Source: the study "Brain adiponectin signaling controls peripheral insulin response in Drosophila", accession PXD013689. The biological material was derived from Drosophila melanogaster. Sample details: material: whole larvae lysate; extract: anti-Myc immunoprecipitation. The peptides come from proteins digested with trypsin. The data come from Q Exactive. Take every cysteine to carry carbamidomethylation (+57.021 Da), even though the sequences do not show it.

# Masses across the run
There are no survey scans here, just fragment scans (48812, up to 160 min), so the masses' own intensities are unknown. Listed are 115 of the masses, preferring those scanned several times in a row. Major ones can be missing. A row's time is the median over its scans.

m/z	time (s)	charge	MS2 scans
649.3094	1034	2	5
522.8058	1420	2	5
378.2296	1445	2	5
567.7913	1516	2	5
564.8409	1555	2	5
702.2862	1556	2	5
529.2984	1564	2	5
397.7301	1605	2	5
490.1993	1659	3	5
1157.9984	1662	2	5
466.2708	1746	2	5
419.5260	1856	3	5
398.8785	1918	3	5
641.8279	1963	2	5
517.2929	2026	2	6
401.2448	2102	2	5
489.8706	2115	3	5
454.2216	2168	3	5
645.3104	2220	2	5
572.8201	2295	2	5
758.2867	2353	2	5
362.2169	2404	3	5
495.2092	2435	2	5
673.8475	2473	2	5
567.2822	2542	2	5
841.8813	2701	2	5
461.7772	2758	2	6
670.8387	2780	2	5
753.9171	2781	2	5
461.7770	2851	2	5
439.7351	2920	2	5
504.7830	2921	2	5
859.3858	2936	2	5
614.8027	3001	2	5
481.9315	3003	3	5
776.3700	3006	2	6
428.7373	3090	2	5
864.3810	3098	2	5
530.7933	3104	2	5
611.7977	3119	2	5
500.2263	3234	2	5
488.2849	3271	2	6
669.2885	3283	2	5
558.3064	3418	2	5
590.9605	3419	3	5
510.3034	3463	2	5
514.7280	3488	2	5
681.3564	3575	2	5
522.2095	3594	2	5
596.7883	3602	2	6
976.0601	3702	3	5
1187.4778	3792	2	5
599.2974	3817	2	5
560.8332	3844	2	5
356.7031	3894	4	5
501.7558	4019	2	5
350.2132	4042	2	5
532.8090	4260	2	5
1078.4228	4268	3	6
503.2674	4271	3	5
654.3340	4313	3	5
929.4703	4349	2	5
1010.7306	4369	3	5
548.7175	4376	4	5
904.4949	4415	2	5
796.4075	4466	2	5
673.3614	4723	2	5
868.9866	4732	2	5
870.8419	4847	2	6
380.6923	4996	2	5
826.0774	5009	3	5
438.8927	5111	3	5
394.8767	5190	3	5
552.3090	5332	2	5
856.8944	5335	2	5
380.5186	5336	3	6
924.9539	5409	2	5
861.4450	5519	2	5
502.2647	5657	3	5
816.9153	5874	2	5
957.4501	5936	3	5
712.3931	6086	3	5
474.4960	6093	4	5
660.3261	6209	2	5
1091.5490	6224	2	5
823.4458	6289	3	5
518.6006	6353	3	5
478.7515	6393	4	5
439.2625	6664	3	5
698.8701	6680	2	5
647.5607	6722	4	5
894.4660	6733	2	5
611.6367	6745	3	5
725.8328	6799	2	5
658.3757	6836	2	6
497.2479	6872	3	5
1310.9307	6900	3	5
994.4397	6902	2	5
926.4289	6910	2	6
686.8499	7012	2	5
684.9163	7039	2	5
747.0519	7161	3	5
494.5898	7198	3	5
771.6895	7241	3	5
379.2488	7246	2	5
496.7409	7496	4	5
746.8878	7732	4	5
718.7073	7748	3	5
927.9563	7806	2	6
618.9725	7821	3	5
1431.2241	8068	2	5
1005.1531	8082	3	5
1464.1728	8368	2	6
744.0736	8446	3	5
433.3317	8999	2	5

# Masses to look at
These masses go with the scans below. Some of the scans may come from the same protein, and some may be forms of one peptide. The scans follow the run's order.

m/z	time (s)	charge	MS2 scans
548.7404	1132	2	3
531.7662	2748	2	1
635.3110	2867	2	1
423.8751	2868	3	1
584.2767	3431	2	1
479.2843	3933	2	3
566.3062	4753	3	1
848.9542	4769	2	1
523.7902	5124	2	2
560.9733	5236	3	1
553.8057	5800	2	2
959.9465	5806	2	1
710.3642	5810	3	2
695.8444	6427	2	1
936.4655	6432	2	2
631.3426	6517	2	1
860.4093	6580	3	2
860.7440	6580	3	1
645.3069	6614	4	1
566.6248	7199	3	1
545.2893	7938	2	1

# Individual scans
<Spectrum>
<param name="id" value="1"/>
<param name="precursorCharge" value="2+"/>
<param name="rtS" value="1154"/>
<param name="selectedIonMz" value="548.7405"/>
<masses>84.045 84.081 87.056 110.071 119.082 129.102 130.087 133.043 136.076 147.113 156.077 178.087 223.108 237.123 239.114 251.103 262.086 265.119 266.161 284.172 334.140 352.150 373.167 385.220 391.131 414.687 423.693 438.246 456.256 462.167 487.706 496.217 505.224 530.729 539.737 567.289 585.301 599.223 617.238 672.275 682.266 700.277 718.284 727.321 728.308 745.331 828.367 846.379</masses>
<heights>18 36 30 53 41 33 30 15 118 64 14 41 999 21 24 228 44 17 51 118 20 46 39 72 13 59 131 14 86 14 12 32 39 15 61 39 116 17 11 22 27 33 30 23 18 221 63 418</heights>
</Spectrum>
Putative peptide: not identified

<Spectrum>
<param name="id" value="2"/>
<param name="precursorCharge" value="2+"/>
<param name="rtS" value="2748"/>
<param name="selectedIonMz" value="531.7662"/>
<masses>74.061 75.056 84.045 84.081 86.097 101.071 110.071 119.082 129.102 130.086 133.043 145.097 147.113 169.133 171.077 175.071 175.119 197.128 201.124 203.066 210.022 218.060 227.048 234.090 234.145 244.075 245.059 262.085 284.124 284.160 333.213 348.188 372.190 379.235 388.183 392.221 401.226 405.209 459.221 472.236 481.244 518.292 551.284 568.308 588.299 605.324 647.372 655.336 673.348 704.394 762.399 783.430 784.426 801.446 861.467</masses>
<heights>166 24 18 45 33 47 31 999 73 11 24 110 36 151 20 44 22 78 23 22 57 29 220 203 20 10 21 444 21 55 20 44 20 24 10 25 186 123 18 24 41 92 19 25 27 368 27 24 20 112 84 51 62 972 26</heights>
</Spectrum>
Putative peptide: TCPVSLGNSK, probability 0.99
Source protein: Endoribonuclease Arlr (Arlr, Q9VZ49)
Annotated peaks: 74.061 is a1, 84.081 is immonium K-NH3, 86.097 is immonium L/I, 129.102 is y1-H2O, 130.086 is y1-NH3, 133.043 is immonium C(cam), 147.113 is y1, 169.133 is int(PV-CO), 197.128 is int(PV), 201.124 is int(SL), 234.090 is a2, 234.145 is y2, 244.075 is b2-H2O, 262.085 is b2, 284.160 is int(PVS), 348.188 is y3, 372.190 is int(SLGN), 388.183 is y4-NH3, 392.221 is y8-H2O^2, 401.226 is y8^2, 405.209 is y4, 472.236 is y9-H2O^2, 481.244 is y9^2, 518.292 is y5, 568.308 is int(PVSLGN), 588.299 is y6-NH3, 605.324 is y6, 704.394 is y7, 783.430 is y8-H2O, 784.426 is y8-NH3, 801.446 is y8

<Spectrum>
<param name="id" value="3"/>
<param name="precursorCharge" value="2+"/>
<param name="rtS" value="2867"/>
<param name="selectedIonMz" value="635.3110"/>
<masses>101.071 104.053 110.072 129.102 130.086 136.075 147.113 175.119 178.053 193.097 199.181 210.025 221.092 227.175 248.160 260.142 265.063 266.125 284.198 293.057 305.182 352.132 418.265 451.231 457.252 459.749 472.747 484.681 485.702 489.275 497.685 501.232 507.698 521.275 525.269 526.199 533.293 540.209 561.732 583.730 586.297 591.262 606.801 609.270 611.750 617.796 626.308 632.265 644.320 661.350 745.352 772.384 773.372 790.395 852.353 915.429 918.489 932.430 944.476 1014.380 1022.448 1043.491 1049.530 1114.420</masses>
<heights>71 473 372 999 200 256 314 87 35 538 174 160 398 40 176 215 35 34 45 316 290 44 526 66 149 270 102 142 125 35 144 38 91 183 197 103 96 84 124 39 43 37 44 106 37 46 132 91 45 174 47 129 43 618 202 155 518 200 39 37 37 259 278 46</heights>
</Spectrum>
Putative peptide: GYMKEQDIGTK, probability 0.99
Source protein: Endoribonuclease Arlr (Arlr, Q9VZ49)
Annotated peaks: 101.071 is immonium Q, 104.053 is immonium M, 129.102 is y1-H2O, 130.086 is y1-NH3, 136.075 is immonium Y, 147.113 is y1, 193.097 is a2, 221.092 is b2, 248.160 is y2, 260.142 is int(MK), 305.182 is y3, 352.132 is b3, 418.265 is y4, 451.231 is y8-NH3^2, 459.749 is y8^2, 501.232 is int(KEQD), 525.269 is y9^2, 533.293 is y5, 591.262 is b5-H2O, 606.801 is y10^2, 609.270 is b5, 626.308 is prec-H2O^2, 644.320 is y6-NH3, 661.350 is y6, 772.384 is y7-H2O, 773.372 is y7-NH3, 790.395 is y7, 852.353 is b7, 918.489 is y8, 1049.530 is y9

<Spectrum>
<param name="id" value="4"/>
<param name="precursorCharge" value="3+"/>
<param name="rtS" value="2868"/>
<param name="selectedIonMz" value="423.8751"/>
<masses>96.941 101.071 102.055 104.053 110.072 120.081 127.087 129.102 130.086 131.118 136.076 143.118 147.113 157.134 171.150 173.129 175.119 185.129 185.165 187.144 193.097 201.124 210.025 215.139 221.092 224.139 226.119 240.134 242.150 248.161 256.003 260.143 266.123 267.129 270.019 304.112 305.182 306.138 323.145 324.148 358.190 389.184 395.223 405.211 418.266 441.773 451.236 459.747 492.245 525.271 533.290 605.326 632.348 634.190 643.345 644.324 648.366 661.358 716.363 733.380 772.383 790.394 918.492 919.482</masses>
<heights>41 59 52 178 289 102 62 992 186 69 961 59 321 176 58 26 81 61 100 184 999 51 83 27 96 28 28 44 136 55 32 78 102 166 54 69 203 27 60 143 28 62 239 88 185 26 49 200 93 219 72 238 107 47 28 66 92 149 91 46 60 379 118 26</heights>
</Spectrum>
Same neutral mass as scan 3, at another charge and at about the same time. Shared peaks include that scan's y3, y4, y5, y6, y7, y8, y8^2 and y9^2.
Putative peptide: GYMKEQDIGTK, probability 0.99
Source protein: Endoribonuclease Arlr (Arlr, Q9VZ49)
Annotated peaks: 101.071 is immonium Q, 102.055 is immonium E, 104.053 is immonium M, 129.102 is y1-H2O, 130.086 is y1-NH3, 136.076 is immonium Y, 147.113 is y1, 193.097 is a2, 201.124 is y4-NH3^2, 221.092 is b2, 248.161 is y2, 260.143 is int(MK), 305.182 is y3, 389.184 is int(MKE), 418.266 is y4, 451.236 is y8-NH3^2, 459.747 is y8^2, 525.271 is y9^2, 533.290 is y5, 643.345 is y6-H2O, 644.324 is y6-NH3, 661.358 is y6, 772.383 is y7-H2O, 790.394 is y7, 918.492 is y8

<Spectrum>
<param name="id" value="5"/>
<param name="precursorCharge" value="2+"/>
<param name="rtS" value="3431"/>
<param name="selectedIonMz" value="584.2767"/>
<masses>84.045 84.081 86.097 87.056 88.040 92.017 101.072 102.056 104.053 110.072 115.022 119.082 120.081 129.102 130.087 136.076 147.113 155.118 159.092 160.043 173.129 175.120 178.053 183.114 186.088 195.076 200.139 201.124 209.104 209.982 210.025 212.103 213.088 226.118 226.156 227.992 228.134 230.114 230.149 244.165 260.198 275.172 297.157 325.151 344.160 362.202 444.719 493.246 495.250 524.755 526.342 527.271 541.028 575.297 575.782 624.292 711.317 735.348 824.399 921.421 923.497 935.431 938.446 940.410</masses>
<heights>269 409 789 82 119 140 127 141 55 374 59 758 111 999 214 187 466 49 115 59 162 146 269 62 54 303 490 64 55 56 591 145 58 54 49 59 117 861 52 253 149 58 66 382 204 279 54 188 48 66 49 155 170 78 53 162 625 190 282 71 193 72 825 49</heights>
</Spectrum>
Putative peptide: TQNLSMMSQK, probability 0.99
Source protein: Secretory 22, isoform B (Sec22, M9PGI6)
Annotated peaks: 84.045 is immonium Q-NH3, 84.081 is immonium K-NH3, 86.097 is immonium L/I, 87.056 is immonium N, 101.072 is immonium Q, 104.053 is immonium M, 129.102 is y1-H2O, 130.087 is y1-NH3, 147.113 is y1, 212.103 is b2-H2O, 213.088 is b2-NH3, 230.114 is b2, 275.172 is y2, 344.160 is b3, 362.202 is y3, 493.246 is y4, 524.755 is y9-H2O^2, 624.292 is y5, 711.317 is y6, 824.399 is y7, 921.421 is y8-NH3, 938.446 is y8

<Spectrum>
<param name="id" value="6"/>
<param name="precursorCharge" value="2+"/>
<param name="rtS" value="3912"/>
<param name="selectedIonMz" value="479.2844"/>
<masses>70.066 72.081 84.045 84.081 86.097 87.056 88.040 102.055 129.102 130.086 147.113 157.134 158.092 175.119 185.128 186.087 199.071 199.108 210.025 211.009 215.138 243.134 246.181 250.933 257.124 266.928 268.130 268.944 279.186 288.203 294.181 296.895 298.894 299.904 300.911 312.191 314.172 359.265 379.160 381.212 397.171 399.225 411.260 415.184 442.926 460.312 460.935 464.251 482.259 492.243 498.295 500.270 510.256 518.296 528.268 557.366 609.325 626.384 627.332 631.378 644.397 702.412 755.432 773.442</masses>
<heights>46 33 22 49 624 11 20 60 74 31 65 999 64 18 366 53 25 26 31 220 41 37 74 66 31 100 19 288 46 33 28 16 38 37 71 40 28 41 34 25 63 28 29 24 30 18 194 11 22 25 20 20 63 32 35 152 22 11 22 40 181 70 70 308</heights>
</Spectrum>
Putative peptide: ALESPTIVK, probability 0.99
Source protein: Endoribonuclease Arlr (Arlr, Q9VZ49)
Annotated peaks: 70.066 is immonium P, 72.081 is immonium V, 84.045 is immonium E-H2O, 84.081 is immonium K-NH3, 86.097 is immonium L/I, 102.055 is immonium E, 129.102 is y1-H2O, 130.086 is y1-NH3, 147.113 is y1, 157.134 is a2, 185.128 is b2, 199.108 is int(PT), 215.138 is int(TI), 243.134 is int(LE), 246.181 is y2, 279.186 is y5^2, 294.181 is int(PTI-H2O), 312.191 is int(PTI), 314.172 is b3, 359.265 is y3, 399.225 is int(SPTI), 411.260 is int(PTIV), 415.184 is int(ESPT), 460.312 is y4, 557.366 is y5, 626.384 is y6-H2O, 644.397 is y6, 755.432 is y7-H2O, 773.442 is y7

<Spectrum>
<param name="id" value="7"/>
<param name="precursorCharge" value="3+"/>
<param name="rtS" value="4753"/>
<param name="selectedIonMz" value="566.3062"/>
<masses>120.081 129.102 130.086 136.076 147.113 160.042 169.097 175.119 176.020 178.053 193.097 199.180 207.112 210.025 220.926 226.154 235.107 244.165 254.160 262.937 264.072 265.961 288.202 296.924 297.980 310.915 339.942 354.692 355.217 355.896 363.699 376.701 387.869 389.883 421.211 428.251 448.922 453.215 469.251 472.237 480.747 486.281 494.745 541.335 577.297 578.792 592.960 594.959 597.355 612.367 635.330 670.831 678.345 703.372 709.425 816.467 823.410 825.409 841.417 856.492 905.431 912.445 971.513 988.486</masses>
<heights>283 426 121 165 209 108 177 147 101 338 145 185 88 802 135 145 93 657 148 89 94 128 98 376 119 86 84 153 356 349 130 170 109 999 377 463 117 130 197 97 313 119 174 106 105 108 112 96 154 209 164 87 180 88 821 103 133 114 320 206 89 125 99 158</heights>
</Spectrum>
Putative peptide: RPSQKEDFPALP[Oxidation]APK, probability 0.75; something else, probability 0.25
Source protein: Endoribonuclease Arlr (Arlr, Q9VZ49), if the peptide is right
Annotated peaks: 120.081 is immonium F, 129.102 is y1-H2O, 130.086 is y1-NH3, 147.113 is y1, 169.097 is int(PA), 226.154 is y2-H2O, 244.165 is y2, 254.160 is b2, 354.692 is b6-H2O^2, 355.217 is y7^2, 363.699 is b6^2, 421.211 is b7^2, 428.251 is y4, 469.251 is b4, 494.745 is b8^2, 541.335 is y5, 578.792 is b10^2, 612.367 is y6, 635.330 is b11^2, 709.425 is y7, 823.410 is b7-H2O, 841.417 is b7, 856.492 is y8, 971.513 is y9, 988.486 is b8

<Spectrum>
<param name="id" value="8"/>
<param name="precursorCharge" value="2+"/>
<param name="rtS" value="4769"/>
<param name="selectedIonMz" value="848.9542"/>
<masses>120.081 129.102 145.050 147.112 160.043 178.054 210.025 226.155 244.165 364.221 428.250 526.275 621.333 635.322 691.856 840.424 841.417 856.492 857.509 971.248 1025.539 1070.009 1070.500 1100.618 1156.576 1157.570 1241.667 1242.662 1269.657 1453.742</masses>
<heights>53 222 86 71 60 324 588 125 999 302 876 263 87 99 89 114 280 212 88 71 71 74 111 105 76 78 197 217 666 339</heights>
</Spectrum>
Putative peptide: RPSQKEDFPALP[Oxidation]APK, probability 0.40; something else, probability 0.60
Source protein: Endoribonuclease Arlr (Arlr, Q9VZ49), if the peptide is right
Annotated peaks: 120.081 is immonium F, 129.102 is y1-H2O, 147.112 is y1, 226.155 is y2-H2O, 244.165 is y2, 428.250 is y4, 691.856 is b12^2, 841.417 is b7, 856.492 is y8, 1156.576 is b10, 1157.570 is b10 iso1, 1241.667 is a11, 1242.662 is a11 iso1, 1269.657 is b11, 1453.742 is b13

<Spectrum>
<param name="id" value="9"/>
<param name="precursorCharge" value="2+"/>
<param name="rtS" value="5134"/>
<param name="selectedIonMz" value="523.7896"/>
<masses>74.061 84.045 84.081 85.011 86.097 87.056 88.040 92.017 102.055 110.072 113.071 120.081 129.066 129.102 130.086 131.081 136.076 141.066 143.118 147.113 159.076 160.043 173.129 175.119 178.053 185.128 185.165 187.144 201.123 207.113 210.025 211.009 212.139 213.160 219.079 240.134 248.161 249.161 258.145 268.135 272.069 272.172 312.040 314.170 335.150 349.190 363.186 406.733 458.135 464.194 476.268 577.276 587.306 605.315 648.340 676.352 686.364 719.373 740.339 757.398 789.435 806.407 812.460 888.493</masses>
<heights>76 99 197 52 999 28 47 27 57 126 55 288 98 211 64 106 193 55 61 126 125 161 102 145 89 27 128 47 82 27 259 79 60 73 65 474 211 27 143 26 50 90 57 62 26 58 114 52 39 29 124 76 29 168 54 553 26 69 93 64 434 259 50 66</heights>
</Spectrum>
Putative peptide: GTVLAELDTK, probability 0.99
Source protein: Secretory 22, isoform B (Sec22, M9PGI6)
Annotated peaks: 74.061 is immonium T, 84.045 is immonium E-H2O, 84.081 is immonium K-NH3, 86.097 is immonium L/I, 88.040 is immonium D, 102.055 is immonium E, 129.102 is y1-H2O, 130.086 is y1-NH3, 131.081 is a2, 141.066 is b2-H2O, 147.113 is y1, 159.076 is b2, 173.129 is int(TV-CO), 185.128 is int(LA), 185.165 is int(VL-CO), 201.123 is int(TV), 213.160 is int(VL), 240.134 is b3-H2O, 248.161 is y2, 258.145 is b3, 314.170 is int(LAE), 363.186 is y3, 476.268 is y4, 587.306 is y5-H2O, 605.315 is y5, 676.352 is y6, 789.435 is y7, 888.493 is y8

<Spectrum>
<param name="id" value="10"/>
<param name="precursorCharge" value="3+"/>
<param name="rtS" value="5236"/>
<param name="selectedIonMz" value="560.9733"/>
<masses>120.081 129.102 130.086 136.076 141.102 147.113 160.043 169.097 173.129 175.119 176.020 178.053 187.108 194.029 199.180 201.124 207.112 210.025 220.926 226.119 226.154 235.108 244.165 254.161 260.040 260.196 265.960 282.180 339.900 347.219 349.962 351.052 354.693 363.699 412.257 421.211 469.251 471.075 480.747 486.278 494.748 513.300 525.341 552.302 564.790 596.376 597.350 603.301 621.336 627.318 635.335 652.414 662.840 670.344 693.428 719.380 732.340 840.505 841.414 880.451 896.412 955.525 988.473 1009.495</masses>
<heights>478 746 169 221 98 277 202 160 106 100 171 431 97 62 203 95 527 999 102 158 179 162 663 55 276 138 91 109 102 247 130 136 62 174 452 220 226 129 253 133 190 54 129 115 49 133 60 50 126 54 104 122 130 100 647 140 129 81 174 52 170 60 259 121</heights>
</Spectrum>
Putative peptide: RPSQKEDFPALPAPK, probability 0.99
Source protein: Endoribonuclease Arlr (Arlr, Q9VZ49)
Annotated peaks: 120.081 is immonium F, 129.102 is y1-H2O, 130.086 is y1-NH3, 147.113 is y1, 226.154 is y2-H2O, 244.165 is y2, 254.161 is b2, 282.180 is int(PAL), 347.219 is y7^2, 354.693 is b6-H2O^2, 363.699 is b6^2, 412.257 is y4, 421.211 is b7^2, 469.251 is b4, 494.748 is b8^2, 525.341 is y5, 596.376 is y6, 597.350 is b5, 635.335 is b11^2, 693.428 is y7, 719.380 is b13^2, 840.505 is y8, 841.414 is b7, 955.525 is y9, 988.473 is b8

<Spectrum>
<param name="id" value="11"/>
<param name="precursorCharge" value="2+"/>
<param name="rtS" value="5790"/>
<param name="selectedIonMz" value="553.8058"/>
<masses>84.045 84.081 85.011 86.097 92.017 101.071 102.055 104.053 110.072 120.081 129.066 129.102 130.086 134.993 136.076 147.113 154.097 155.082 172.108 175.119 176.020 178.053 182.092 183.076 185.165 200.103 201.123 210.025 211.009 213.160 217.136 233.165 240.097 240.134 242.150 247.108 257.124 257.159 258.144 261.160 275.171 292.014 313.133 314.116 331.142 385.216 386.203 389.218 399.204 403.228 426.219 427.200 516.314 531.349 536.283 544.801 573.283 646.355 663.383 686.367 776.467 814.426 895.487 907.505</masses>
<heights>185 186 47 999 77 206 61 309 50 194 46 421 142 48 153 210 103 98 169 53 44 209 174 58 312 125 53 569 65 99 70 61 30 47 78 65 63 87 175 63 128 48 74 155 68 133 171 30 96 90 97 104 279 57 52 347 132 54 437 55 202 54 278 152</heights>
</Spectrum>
Putative peptide: QAMLFLQQK, probability 0.99
Source protein: Endoribonuclease Arlr (Arlr, Q9VZ49)
Annotated peaks: 84.045 is immonium Q-NH3, 84.081 is immonium K-NH3, 86.097 is immonium L/I, 101.071 is a1, 104.053 is immonium M, 120.081 is immonium F, 129.102 is y1-H2O, 130.086 is y1-NH3, 147.113 is y1, 172.108 is a2, 182.092 is b2-H2O, 183.076 is b2-NH3, 200.103 is b2, 233.165 is int(LF-CO), 242.150 is int(LQ), 257.124 is int(QQ), 257.159 is y2-H2O, 258.144 is y2-NH3, 261.160 is int(LF), 275.171 is y2, 313.133 is b3-H2O, 314.116 is b3-NH3, 331.142 is b3, 385.216 is y3-H2O, 386.203 is y3-NH3, 389.218 is int(FLQ), 403.228 is y3, 426.219 is b4-H2O, 427.200 is b4-NH3, 516.314 is y4, 544.801 is prec-H2O^2, 573.283 is b5-H2O, 646.355 is y5-NH3, 663.383 is y5, 686.367 is b6-H2O, 776.467 is y6, 814.426 is b7-H2O, 907.505 is y7

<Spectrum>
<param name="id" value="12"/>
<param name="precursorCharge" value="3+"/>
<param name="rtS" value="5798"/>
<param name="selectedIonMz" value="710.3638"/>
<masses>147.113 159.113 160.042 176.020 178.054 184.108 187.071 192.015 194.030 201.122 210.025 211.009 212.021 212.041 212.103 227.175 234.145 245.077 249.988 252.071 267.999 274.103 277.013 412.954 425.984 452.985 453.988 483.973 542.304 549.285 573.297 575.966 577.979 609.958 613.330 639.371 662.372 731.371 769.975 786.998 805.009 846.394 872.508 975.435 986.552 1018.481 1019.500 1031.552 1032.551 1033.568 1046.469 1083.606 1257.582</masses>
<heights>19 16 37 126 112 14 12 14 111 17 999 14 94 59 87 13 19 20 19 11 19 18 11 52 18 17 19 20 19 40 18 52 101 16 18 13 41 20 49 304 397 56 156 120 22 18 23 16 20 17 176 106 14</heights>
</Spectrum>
Putative peptide: TRSIDSADEAPNPLLTVDSK, probability 0.99
Source protein: Endoribonuclease Arlr (Arlr, Q9VZ49)
Annotated peaks: 147.113 is y1, 234.145 is y2, 274.103 is int(DSA), 542.304 is y10^2, 549.285 is y5, 573.297 is b5, 639.371 is int(PLLTVD), 662.372 is y6, 731.371 is b7, 846.394 is b8, 872.508 is y8, 975.435 is b9, 986.552 is y9, 1018.481 is a10, 1046.469 is b10, 1083.606 is y10, 1257.582 is b12

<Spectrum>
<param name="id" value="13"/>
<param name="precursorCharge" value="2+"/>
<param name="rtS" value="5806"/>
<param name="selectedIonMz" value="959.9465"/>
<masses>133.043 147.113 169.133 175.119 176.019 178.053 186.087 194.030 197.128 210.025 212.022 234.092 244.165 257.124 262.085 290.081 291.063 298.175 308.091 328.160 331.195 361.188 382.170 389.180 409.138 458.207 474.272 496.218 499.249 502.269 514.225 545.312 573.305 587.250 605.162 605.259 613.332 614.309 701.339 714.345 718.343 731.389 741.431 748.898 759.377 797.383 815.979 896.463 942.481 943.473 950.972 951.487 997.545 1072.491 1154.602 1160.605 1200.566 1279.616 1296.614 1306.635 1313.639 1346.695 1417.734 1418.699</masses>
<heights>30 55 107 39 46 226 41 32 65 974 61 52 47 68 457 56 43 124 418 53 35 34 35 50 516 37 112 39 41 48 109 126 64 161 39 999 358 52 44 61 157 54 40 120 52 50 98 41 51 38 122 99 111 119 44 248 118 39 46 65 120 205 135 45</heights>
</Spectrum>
Putative peptide: NAAAADVTTQEQLPVTCE selected as M+1, probability 0.99
Source protein: Isoform B of A-kinase anchor protein 200 (Akap200, Q9VLL3-2) (or a close relative)
Annotated peaks: 133.043 is immonium C(cam), 186.087 is b2, 257.124 is b3, 290.081 is y2-H2O, 298.175 is int(PVT), 308.091 is y2, 328.160 is b4, 382.170 is b5-NH3, 409.138 is y3, 458.207 is int(PVTC), 496.218 is b6-H2O, 499.249 is int(QEQL), 514.225 is b6, 587.250 is y5-H2O, 605.259 is y5, 714.345 is b8, 718.343 is y6, 797.383 is b9-H2O, 1072.491 is b11, 1296.614 is b13-NH3, 1313.639 is b13

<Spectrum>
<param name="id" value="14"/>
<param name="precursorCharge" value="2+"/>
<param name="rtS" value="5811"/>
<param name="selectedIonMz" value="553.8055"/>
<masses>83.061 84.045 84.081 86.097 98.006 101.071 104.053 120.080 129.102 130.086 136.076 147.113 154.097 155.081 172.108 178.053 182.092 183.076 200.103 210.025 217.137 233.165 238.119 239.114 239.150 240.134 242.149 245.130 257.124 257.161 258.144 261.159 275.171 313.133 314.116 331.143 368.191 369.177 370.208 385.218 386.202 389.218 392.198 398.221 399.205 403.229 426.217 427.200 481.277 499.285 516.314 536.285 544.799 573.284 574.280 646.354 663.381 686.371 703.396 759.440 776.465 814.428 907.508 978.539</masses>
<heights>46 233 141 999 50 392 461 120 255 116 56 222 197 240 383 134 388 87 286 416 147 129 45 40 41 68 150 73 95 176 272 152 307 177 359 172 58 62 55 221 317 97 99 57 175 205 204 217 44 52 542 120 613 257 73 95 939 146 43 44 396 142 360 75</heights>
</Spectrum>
Same precursor as scan 11 and at about the same time. The peaks in common include that scan's b3, y1, y2, y3, y4, y5, y6 and y7.
Putative peptide: QAMLFLQQK, probability 0.99
Source protein: Endoribonuclease Arlr (Arlr, Q9VZ49)
Annotated peaks: 84.045 is immonium Q-NH3, 84.081 is immonium K-NH3, 86.097 is immonium L/I, 101.071 is a1, 104.053 is immonium M, 120.080 is immonium F, 129.102 is y1-H2O, 130.086 is y1-NH3, 147.113 is y1, 172.108 is a2, 182.092 is b2-H2O, 183.076 is b2-NH3, 200.103 is b2, 217.137 is int(ML-CO), 233.165 is int(LF-CO), 242.149 is int(LQ), 245.130 is int(ML), 257.124 is int(QQ), 257.161 is y2-H2O, 258.144 is y2-NH3, 261.159 is int(LF), 275.171 is y2, 313.133 is b3-H2O, 314.116 is b3-NH3, 331.143 is b3, 370.208 is int(LQQ), 385.218 is y3-H2O, 386.202 is y3-NH3, 389.218 is int(FLQ), 392.198 is int(MLF), 403.229 is y3, 426.217 is b4-H2O, 427.200 is b4-NH3, 499.285 is y4-NH3, 516.314 is y4, 544.799 is prec-H2O^2, 573.284 is b5-H2O, 646.354 is y5-NH3, 663.381 is y5, 686.371 is b6-H2O, 759.440 is y6-NH3, 776.465 is y6, 814.428 is b7-H2O, 907.508 is y7, 978.539 is y8

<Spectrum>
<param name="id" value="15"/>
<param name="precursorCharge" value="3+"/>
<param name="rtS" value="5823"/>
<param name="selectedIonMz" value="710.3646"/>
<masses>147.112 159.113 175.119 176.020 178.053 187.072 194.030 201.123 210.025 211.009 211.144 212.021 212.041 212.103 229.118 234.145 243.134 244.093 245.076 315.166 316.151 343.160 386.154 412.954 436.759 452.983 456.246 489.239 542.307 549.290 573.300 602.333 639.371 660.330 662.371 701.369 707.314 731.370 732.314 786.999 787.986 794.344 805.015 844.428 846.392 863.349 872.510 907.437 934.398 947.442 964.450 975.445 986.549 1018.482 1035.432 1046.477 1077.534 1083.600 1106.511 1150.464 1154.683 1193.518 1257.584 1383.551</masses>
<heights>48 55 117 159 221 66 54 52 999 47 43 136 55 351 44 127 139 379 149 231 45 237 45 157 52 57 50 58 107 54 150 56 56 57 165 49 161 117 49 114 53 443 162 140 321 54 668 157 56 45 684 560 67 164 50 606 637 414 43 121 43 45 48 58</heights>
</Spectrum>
The same precursor as scan 12 and at about the same time. Recurring here: that scan's y1, y2, y5, y6, y8, y9, y10 and y10^2.
Putative peptide: TRSIDSADEAPNPLLTVDSK, probability 0.99
Source protein: Endoribonuclease Arlr (Arlr, Q9VZ49)
Annotated peaks: 147.112 is y1, 234.145 is y2, 316.151 is int(SID), 436.759 is y8^2, 542.307 is y10^2, 549.290 is y5, 573.300 is b5, 639.371 is int(PLLTVD), 660.330 is b6, 662.371 is y6, 731.370 is b7, 846.392 is b8, 872.510 is y8, 947.442 is a9, 975.445 is b9, 986.549 is y9, 1018.482 is a10, 1046.477 is b10, 1083.600 is y10, 1257.584 is b12

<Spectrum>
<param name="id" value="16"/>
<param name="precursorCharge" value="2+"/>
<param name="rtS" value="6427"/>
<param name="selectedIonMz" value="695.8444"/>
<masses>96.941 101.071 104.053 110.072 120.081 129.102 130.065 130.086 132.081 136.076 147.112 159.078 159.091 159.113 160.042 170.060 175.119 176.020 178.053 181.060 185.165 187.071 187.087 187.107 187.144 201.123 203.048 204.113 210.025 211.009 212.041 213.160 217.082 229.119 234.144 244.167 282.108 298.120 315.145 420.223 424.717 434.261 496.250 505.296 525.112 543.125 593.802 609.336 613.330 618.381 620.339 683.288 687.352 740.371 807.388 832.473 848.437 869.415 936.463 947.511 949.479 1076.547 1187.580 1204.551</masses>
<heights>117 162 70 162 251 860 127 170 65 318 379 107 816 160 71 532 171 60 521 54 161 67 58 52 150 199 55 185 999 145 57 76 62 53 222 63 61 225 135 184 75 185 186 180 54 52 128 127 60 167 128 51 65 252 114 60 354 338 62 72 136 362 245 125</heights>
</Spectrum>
Putative peptide: WQEDDVLATVSK, probability 0.99
Source protein: receptor protein serine/threonine kinase (tkv-RC, C7LA64)
Annotated peaks: 101.071 is immonium Q, 129.102 is y1-H2O, 130.086 is y1-NH3, 147.112 is y1, 159.091 is immonium W, 234.144 is y2, 298.120 is b2-NH3, 315.145 is b2, 434.261 is y4, 505.296 is y5, 593.802 is y11-H2O^2, 618.381 is y6, 832.473 is y8, 947.511 is y9, 1076.547 is y10, 1187.580 is y11-NH3

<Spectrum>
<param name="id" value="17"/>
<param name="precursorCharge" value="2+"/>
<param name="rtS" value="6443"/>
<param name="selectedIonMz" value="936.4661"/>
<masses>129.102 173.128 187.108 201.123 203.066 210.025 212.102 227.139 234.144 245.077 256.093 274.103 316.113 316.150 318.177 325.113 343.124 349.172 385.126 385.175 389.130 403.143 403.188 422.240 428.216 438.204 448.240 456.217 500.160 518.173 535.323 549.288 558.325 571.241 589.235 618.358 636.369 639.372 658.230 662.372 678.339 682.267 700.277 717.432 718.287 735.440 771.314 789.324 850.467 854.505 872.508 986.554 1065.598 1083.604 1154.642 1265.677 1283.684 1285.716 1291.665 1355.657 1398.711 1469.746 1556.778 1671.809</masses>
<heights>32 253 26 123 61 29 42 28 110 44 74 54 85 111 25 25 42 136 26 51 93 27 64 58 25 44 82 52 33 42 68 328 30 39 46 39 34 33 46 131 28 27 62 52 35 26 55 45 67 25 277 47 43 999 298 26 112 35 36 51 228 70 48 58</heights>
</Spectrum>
Against scan 12, the neutral mass is about 257.15 Da lighter. Shared peaks include that scan's y2, y5, y6, y8, y9 and y10. Shifted by that mass: scan 12's b5 to 316.150 (b3 here), b9 to 718.287 (b7 here), b10 to 789.324 (b8 here).
Putative peptide: SIDSADEAPNPLLTVDSK, probability 0.99
Source protein: Endoribonuclease Arlr (Arlr, Q9VZ49)
Annotated peaks: 129.102 is y1-H2O, 173.128 is a2, 201.123 is b2, 203.066 is int(DS), 212.102 is int(PN), 234.144 is y2, 245.077 is int(DE), 256.093 is int(DSA-H2O), 274.103 is int(DSA), 316.113 is int(ADE), 316.150 is b3, 349.172 is y3, 385.175 is b4-H2O, 389.130 is int(DSAD), 403.143 is int(SADE), 422.240 is int(PNPL), 448.240 is y4, 535.323 is int(PNPLL), 549.288 is y5, 571.241 is b6-H2O, 636.369 is int(PNPLLT), 639.372 is int(PLLTVD), 662.372 is y6, 700.277 is b7-H2O, 718.287 is b7, 771.314 is b8-H2O, 789.324 is b8, 854.505 is y8-H2O, 872.508 is y8, 986.554 is y9, 1065.598 is y10-H2O, 1083.604 is y10, 1154.642 is y11, 1265.677 is y12-H2O, 1283.684 is y12, 1398.711 is y13, 1469.746 is y14, 1556.778 is y15, 1671.809 is y16

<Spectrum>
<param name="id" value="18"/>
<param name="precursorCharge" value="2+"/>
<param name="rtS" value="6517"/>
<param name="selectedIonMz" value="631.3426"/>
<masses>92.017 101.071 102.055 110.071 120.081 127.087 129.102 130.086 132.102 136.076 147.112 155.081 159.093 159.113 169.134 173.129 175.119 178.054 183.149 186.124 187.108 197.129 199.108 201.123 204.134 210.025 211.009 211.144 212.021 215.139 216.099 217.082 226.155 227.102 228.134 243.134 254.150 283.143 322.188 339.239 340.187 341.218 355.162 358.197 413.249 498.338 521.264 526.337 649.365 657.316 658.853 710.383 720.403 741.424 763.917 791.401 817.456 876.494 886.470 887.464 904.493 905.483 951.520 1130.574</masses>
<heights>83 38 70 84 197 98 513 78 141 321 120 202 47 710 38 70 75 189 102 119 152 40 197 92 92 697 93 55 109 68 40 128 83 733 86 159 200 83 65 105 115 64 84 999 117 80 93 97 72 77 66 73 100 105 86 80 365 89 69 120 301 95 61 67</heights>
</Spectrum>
Putative peptide: GKNLIGSAYPEI, probability 0.99
Source protein: Endoribonuclease Arlr (Arlr, Q9VZ49)
Annotated peaks: 102.055 is immonium E, 132.102 is y1, 136.076 is immonium Y, 186.124 is b2, 216.099 is int(GSA), 243.134 is y2-H2O, 283.143 is b3-NH3, 340.187 is y3-H2O, 341.218 is int(NLI), 358.197 is y3, 413.249 is b4, 498.338 is a5, 521.264 is y4, 526.337 is b5, 741.424 is b8, 876.494 is a9, 886.470 is b9-H2O, 887.464 is b9-NH3, 904.493 is b9, 1130.574 is b11
Probably co-isolated: GPVLPIKNEQPAVVEFR, charge 3, m/z 631.69; its peaks: 155.081 is b2, 175.119 is y1, 254.150 is b3, 322.188 is y2, 649.365 is y5, 720.403 is y6, 817.456 is y7

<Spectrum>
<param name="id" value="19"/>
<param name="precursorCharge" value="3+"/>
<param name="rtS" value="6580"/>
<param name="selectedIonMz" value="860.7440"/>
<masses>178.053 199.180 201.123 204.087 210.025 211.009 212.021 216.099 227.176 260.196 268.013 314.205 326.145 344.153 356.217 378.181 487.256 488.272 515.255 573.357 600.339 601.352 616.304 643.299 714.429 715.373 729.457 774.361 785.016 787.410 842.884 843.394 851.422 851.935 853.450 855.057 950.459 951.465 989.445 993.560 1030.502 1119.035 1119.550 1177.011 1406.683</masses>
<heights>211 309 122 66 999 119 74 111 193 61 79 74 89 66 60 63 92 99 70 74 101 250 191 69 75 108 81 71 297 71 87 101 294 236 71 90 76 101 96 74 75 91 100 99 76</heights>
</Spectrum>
Putative peptide: LLFNNYEHDTHVNEHVTPNER selected as M+2, probability 0.80; LLFN[Deamidated]NYEHDTHVNEHVTPNER selected as M+1, probability 0.05; something else, probability 0.15
The extra dalton could be deamidation or an isotope peak.
Source protein: Endoribonuclease Arlr (Arlr, Q9VZ49)
Annotated peaks, taking the likeliest candidate: 199.180 is a2, 227.176 is b2, 515.255 is y4, 616.304 is y5, 715.373 is y6, 774.361 is y13^2, 842.884 is y14^2

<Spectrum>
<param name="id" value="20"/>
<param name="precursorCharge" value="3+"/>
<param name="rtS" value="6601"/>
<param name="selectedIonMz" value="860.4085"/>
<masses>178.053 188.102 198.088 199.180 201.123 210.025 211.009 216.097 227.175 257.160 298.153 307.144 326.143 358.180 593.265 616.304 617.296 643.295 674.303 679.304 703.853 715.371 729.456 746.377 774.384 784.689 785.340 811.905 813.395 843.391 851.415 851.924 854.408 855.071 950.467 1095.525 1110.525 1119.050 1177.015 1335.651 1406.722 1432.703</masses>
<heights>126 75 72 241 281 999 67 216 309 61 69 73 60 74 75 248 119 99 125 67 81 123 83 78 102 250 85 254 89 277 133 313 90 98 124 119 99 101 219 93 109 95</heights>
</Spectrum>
Putative peptide: LLFNNYEHDTHVNEHVTPNER selected as M+1, probability 0.65; LLFN[Deamidated]NYEHDTHVNEHVTPNER, probability 0.10; LLFNN[Deamidated]YEHDTHVNEHVTPNER, probability 0.05; something else, probability 0.20
The extra dalton could be deamidation or an isotope peak.
Source protein: Endoribonuclease Arlr (Arlr, Q9VZ49)
Annotated peaks, taking the likeliest candidate: 199.180 is a2, 227.175 is b2, 616.304 is y5, 715.371 is y6, 784.689 is y19^3, 854.408 is prec-NH3^3, 1095.525 is y9, 1432.703 is y12

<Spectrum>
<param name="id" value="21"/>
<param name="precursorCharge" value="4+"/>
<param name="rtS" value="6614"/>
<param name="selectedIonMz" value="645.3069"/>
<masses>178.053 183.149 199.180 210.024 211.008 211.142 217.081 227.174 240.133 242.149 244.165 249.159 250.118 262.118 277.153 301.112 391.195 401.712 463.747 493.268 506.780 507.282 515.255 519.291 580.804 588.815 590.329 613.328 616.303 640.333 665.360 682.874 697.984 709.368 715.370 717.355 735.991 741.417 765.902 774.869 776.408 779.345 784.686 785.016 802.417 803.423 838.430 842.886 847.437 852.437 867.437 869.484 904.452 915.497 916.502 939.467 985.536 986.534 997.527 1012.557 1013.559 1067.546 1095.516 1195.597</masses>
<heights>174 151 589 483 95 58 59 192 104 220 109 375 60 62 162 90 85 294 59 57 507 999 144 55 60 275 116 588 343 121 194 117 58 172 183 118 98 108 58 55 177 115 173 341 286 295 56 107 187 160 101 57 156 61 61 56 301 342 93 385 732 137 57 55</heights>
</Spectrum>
Putative peptide: LLFNNYEHDTHVNEHVTPNER, probability 0.90
Source protein: Endoribonuclease Arlr (Arlr, Q9VZ49)
Annotated peaks: 199.180 is a2, 227.174 is b2, 515.255 is y4, 616.303 is y5, 715.370 is y6, 784.686 is y19^3, 785.016 is y19^3 iso1, 842.886 is y14^2, 852.437 is y7, 1095.516 is y9

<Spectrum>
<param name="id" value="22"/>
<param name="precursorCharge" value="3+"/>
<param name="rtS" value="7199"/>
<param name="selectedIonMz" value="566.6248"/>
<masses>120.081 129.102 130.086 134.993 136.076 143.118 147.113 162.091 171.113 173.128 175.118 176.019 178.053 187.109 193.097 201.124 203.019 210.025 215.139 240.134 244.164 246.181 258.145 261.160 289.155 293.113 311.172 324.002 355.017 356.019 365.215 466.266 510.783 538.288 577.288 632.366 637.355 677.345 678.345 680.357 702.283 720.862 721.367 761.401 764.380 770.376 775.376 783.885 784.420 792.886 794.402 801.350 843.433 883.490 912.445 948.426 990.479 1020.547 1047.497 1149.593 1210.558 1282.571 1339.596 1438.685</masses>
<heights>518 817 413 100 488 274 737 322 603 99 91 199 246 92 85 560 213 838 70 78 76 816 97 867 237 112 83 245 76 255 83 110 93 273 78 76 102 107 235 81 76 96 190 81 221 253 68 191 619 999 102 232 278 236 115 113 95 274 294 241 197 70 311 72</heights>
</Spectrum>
Putative peptide: IGSSGFEHVFVYEVK, probability 0.99
Source protein: Endoribonuclease Arlr (Arlr, Q9VZ49)
Annotated peaks: 120.081 is immonium F, 129.102 is y1-H2O, 130.086 is y1-NH3, 136.076 is immonium Y, 143.118 is a2, 147.113 is y1, 171.113 is b2, 240.134 is b3-H2O, 246.181 is y2, 258.145 is b3, 293.113 is int(YE), 510.783 is y8^2, 538.288 is y4, 637.355 is y5, 677.345 is y11^2, 720.862 is y12^2, 764.380 is y13^2, 783.885 is y14-H2O^2, 784.420 is y6, 792.886 is y14^2, 883.490 is y7, 1020.547 is y8, 1149.593 is y9

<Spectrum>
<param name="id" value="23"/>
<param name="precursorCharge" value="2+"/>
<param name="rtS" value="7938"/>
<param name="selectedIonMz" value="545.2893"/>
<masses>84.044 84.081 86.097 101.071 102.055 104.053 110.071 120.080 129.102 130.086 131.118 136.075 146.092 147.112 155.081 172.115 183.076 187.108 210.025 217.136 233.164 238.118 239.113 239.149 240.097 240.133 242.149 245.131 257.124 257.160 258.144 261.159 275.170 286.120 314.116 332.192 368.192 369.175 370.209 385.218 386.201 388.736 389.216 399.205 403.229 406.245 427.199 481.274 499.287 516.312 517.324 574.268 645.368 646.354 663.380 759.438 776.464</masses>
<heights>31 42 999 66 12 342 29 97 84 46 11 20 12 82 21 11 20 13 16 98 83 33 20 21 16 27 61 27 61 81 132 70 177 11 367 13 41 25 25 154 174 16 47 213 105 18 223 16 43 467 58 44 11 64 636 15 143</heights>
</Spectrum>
Against scan 14, this peptide measures about 17.03 Da lighter. Recurring here: that scan's y1, y2, y3, y4, y5 and y6. Moved by the same mass: that scan's b2 to 183.076, b3 to 314.116.
Putative peptide: [Gln->pyro-Glu]-QAMLFLQQK, probability 0.99
Source protein: Endoribonuclease Arlr (Arlr, Q9VZ49)
Annotated peaks: 84.044 is a1, 84.081 is immonium K-NH3, 86.097 is immonium L/I, 101.071 is immonium Q, 104.053 is immonium M, 120.080 is immonium F, 129.102 is y1-H2O, 130.086 is y1-NH3, 147.112 is y1, 155.081 is a2, 183.076 is b2, 217.136 is int(ML-CO), 233.164 is int(LF-CO), 242.149 is int(LQ), 245.131 is int(ML), 257.124 is int(QQ), 257.160 is y2-H2O, 258.144 is y2-NH3, 261.159 is int(LF), 275.170 is y2, 286.120 is a3, 314.116 is b3, 332.192 is y5^2, 370.209 is int(LQQ), 385.218 is y3-H2O, 386.201 is y3-NH3, 388.736 is y6^2, 389.216 is int(FLQ), 399.205 is a4, 403.229 is y3, 427.199 is b4, 499.287 is y4-NH3, 516.312 is y4, 574.268 is b5, 646.354 is y5-NH3, 663.380 is y5, 759.438 is y6-NH3, 776.464 is y6

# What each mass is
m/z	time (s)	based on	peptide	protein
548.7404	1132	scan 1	unknown	-
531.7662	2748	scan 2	TCPVSLGNSK	Arlr
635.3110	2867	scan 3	GYMKEQDIGTK	Arlr
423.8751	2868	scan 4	GYMKEQDIGTK	Arlr
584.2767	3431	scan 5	TQNLSMMSQK	Sec22
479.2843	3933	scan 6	ALESPTIVK	Arlr
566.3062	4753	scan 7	RPSQKEDFPALP[Oxidation]APK (uncertain)	Arlr, if the peptide is right
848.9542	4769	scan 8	RPSQKEDFPALP[Oxidation]APK (only a guess)	Arlr, if the peptide is right
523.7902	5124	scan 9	GTVLAELDTK	Sec22
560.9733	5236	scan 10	RPSQKEDFPALPAPK	Arlr
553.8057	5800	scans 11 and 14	QAMLFLQQK	Arlr
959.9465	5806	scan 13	NAAAADVTTQEQLPVTCE selected as M+1	Akap200 (or a close relative)
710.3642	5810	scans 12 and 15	TRSIDSADEAPNPLLTVDSK	Arlr
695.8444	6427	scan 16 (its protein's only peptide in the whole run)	WQEDDVLATVSK	tkv-RC (rests on one peptide)
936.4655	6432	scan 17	SIDSADEAPNPLLTVDSK	Arlr
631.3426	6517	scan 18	GKNLIGSAYPEI	Arlr
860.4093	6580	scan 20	LLFNNYEHDTHVNEHVTPNER selected as M+1 (uncertain)	Arlr
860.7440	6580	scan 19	LLFNNYEHDTHVNEHVTPNER selected as M+2 (uncertain)	Arlr
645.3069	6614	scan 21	LLFNNYEHDTHVNEHVTPNER	Arlr
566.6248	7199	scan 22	IGSSGFEHVFVYEVK	Arlr
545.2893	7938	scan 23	[Gln->pyro-Glu]-QAMLFLQQK	Arlr

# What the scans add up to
- Scans 2, 3, 4, 6, 10, 11, 12, 14, 15, 17, 18, 19, 20, 21, 22 and 23: 10 peptides of Endoribonuclease Arlr (Arlr, Q9VZ49). These scans cover residues 224-238, 360-388, 391-411, 429-437, 466-480, 506-516, 560-569 and 581-592 of its 592 residues. Scans 7 and 8 may belong here too.
- Scans 5 and 9: 2 peptides of Secretory 22, isoform B (Sec22, M9PGI6). These scans cover residues 160-179 of its 213 residues.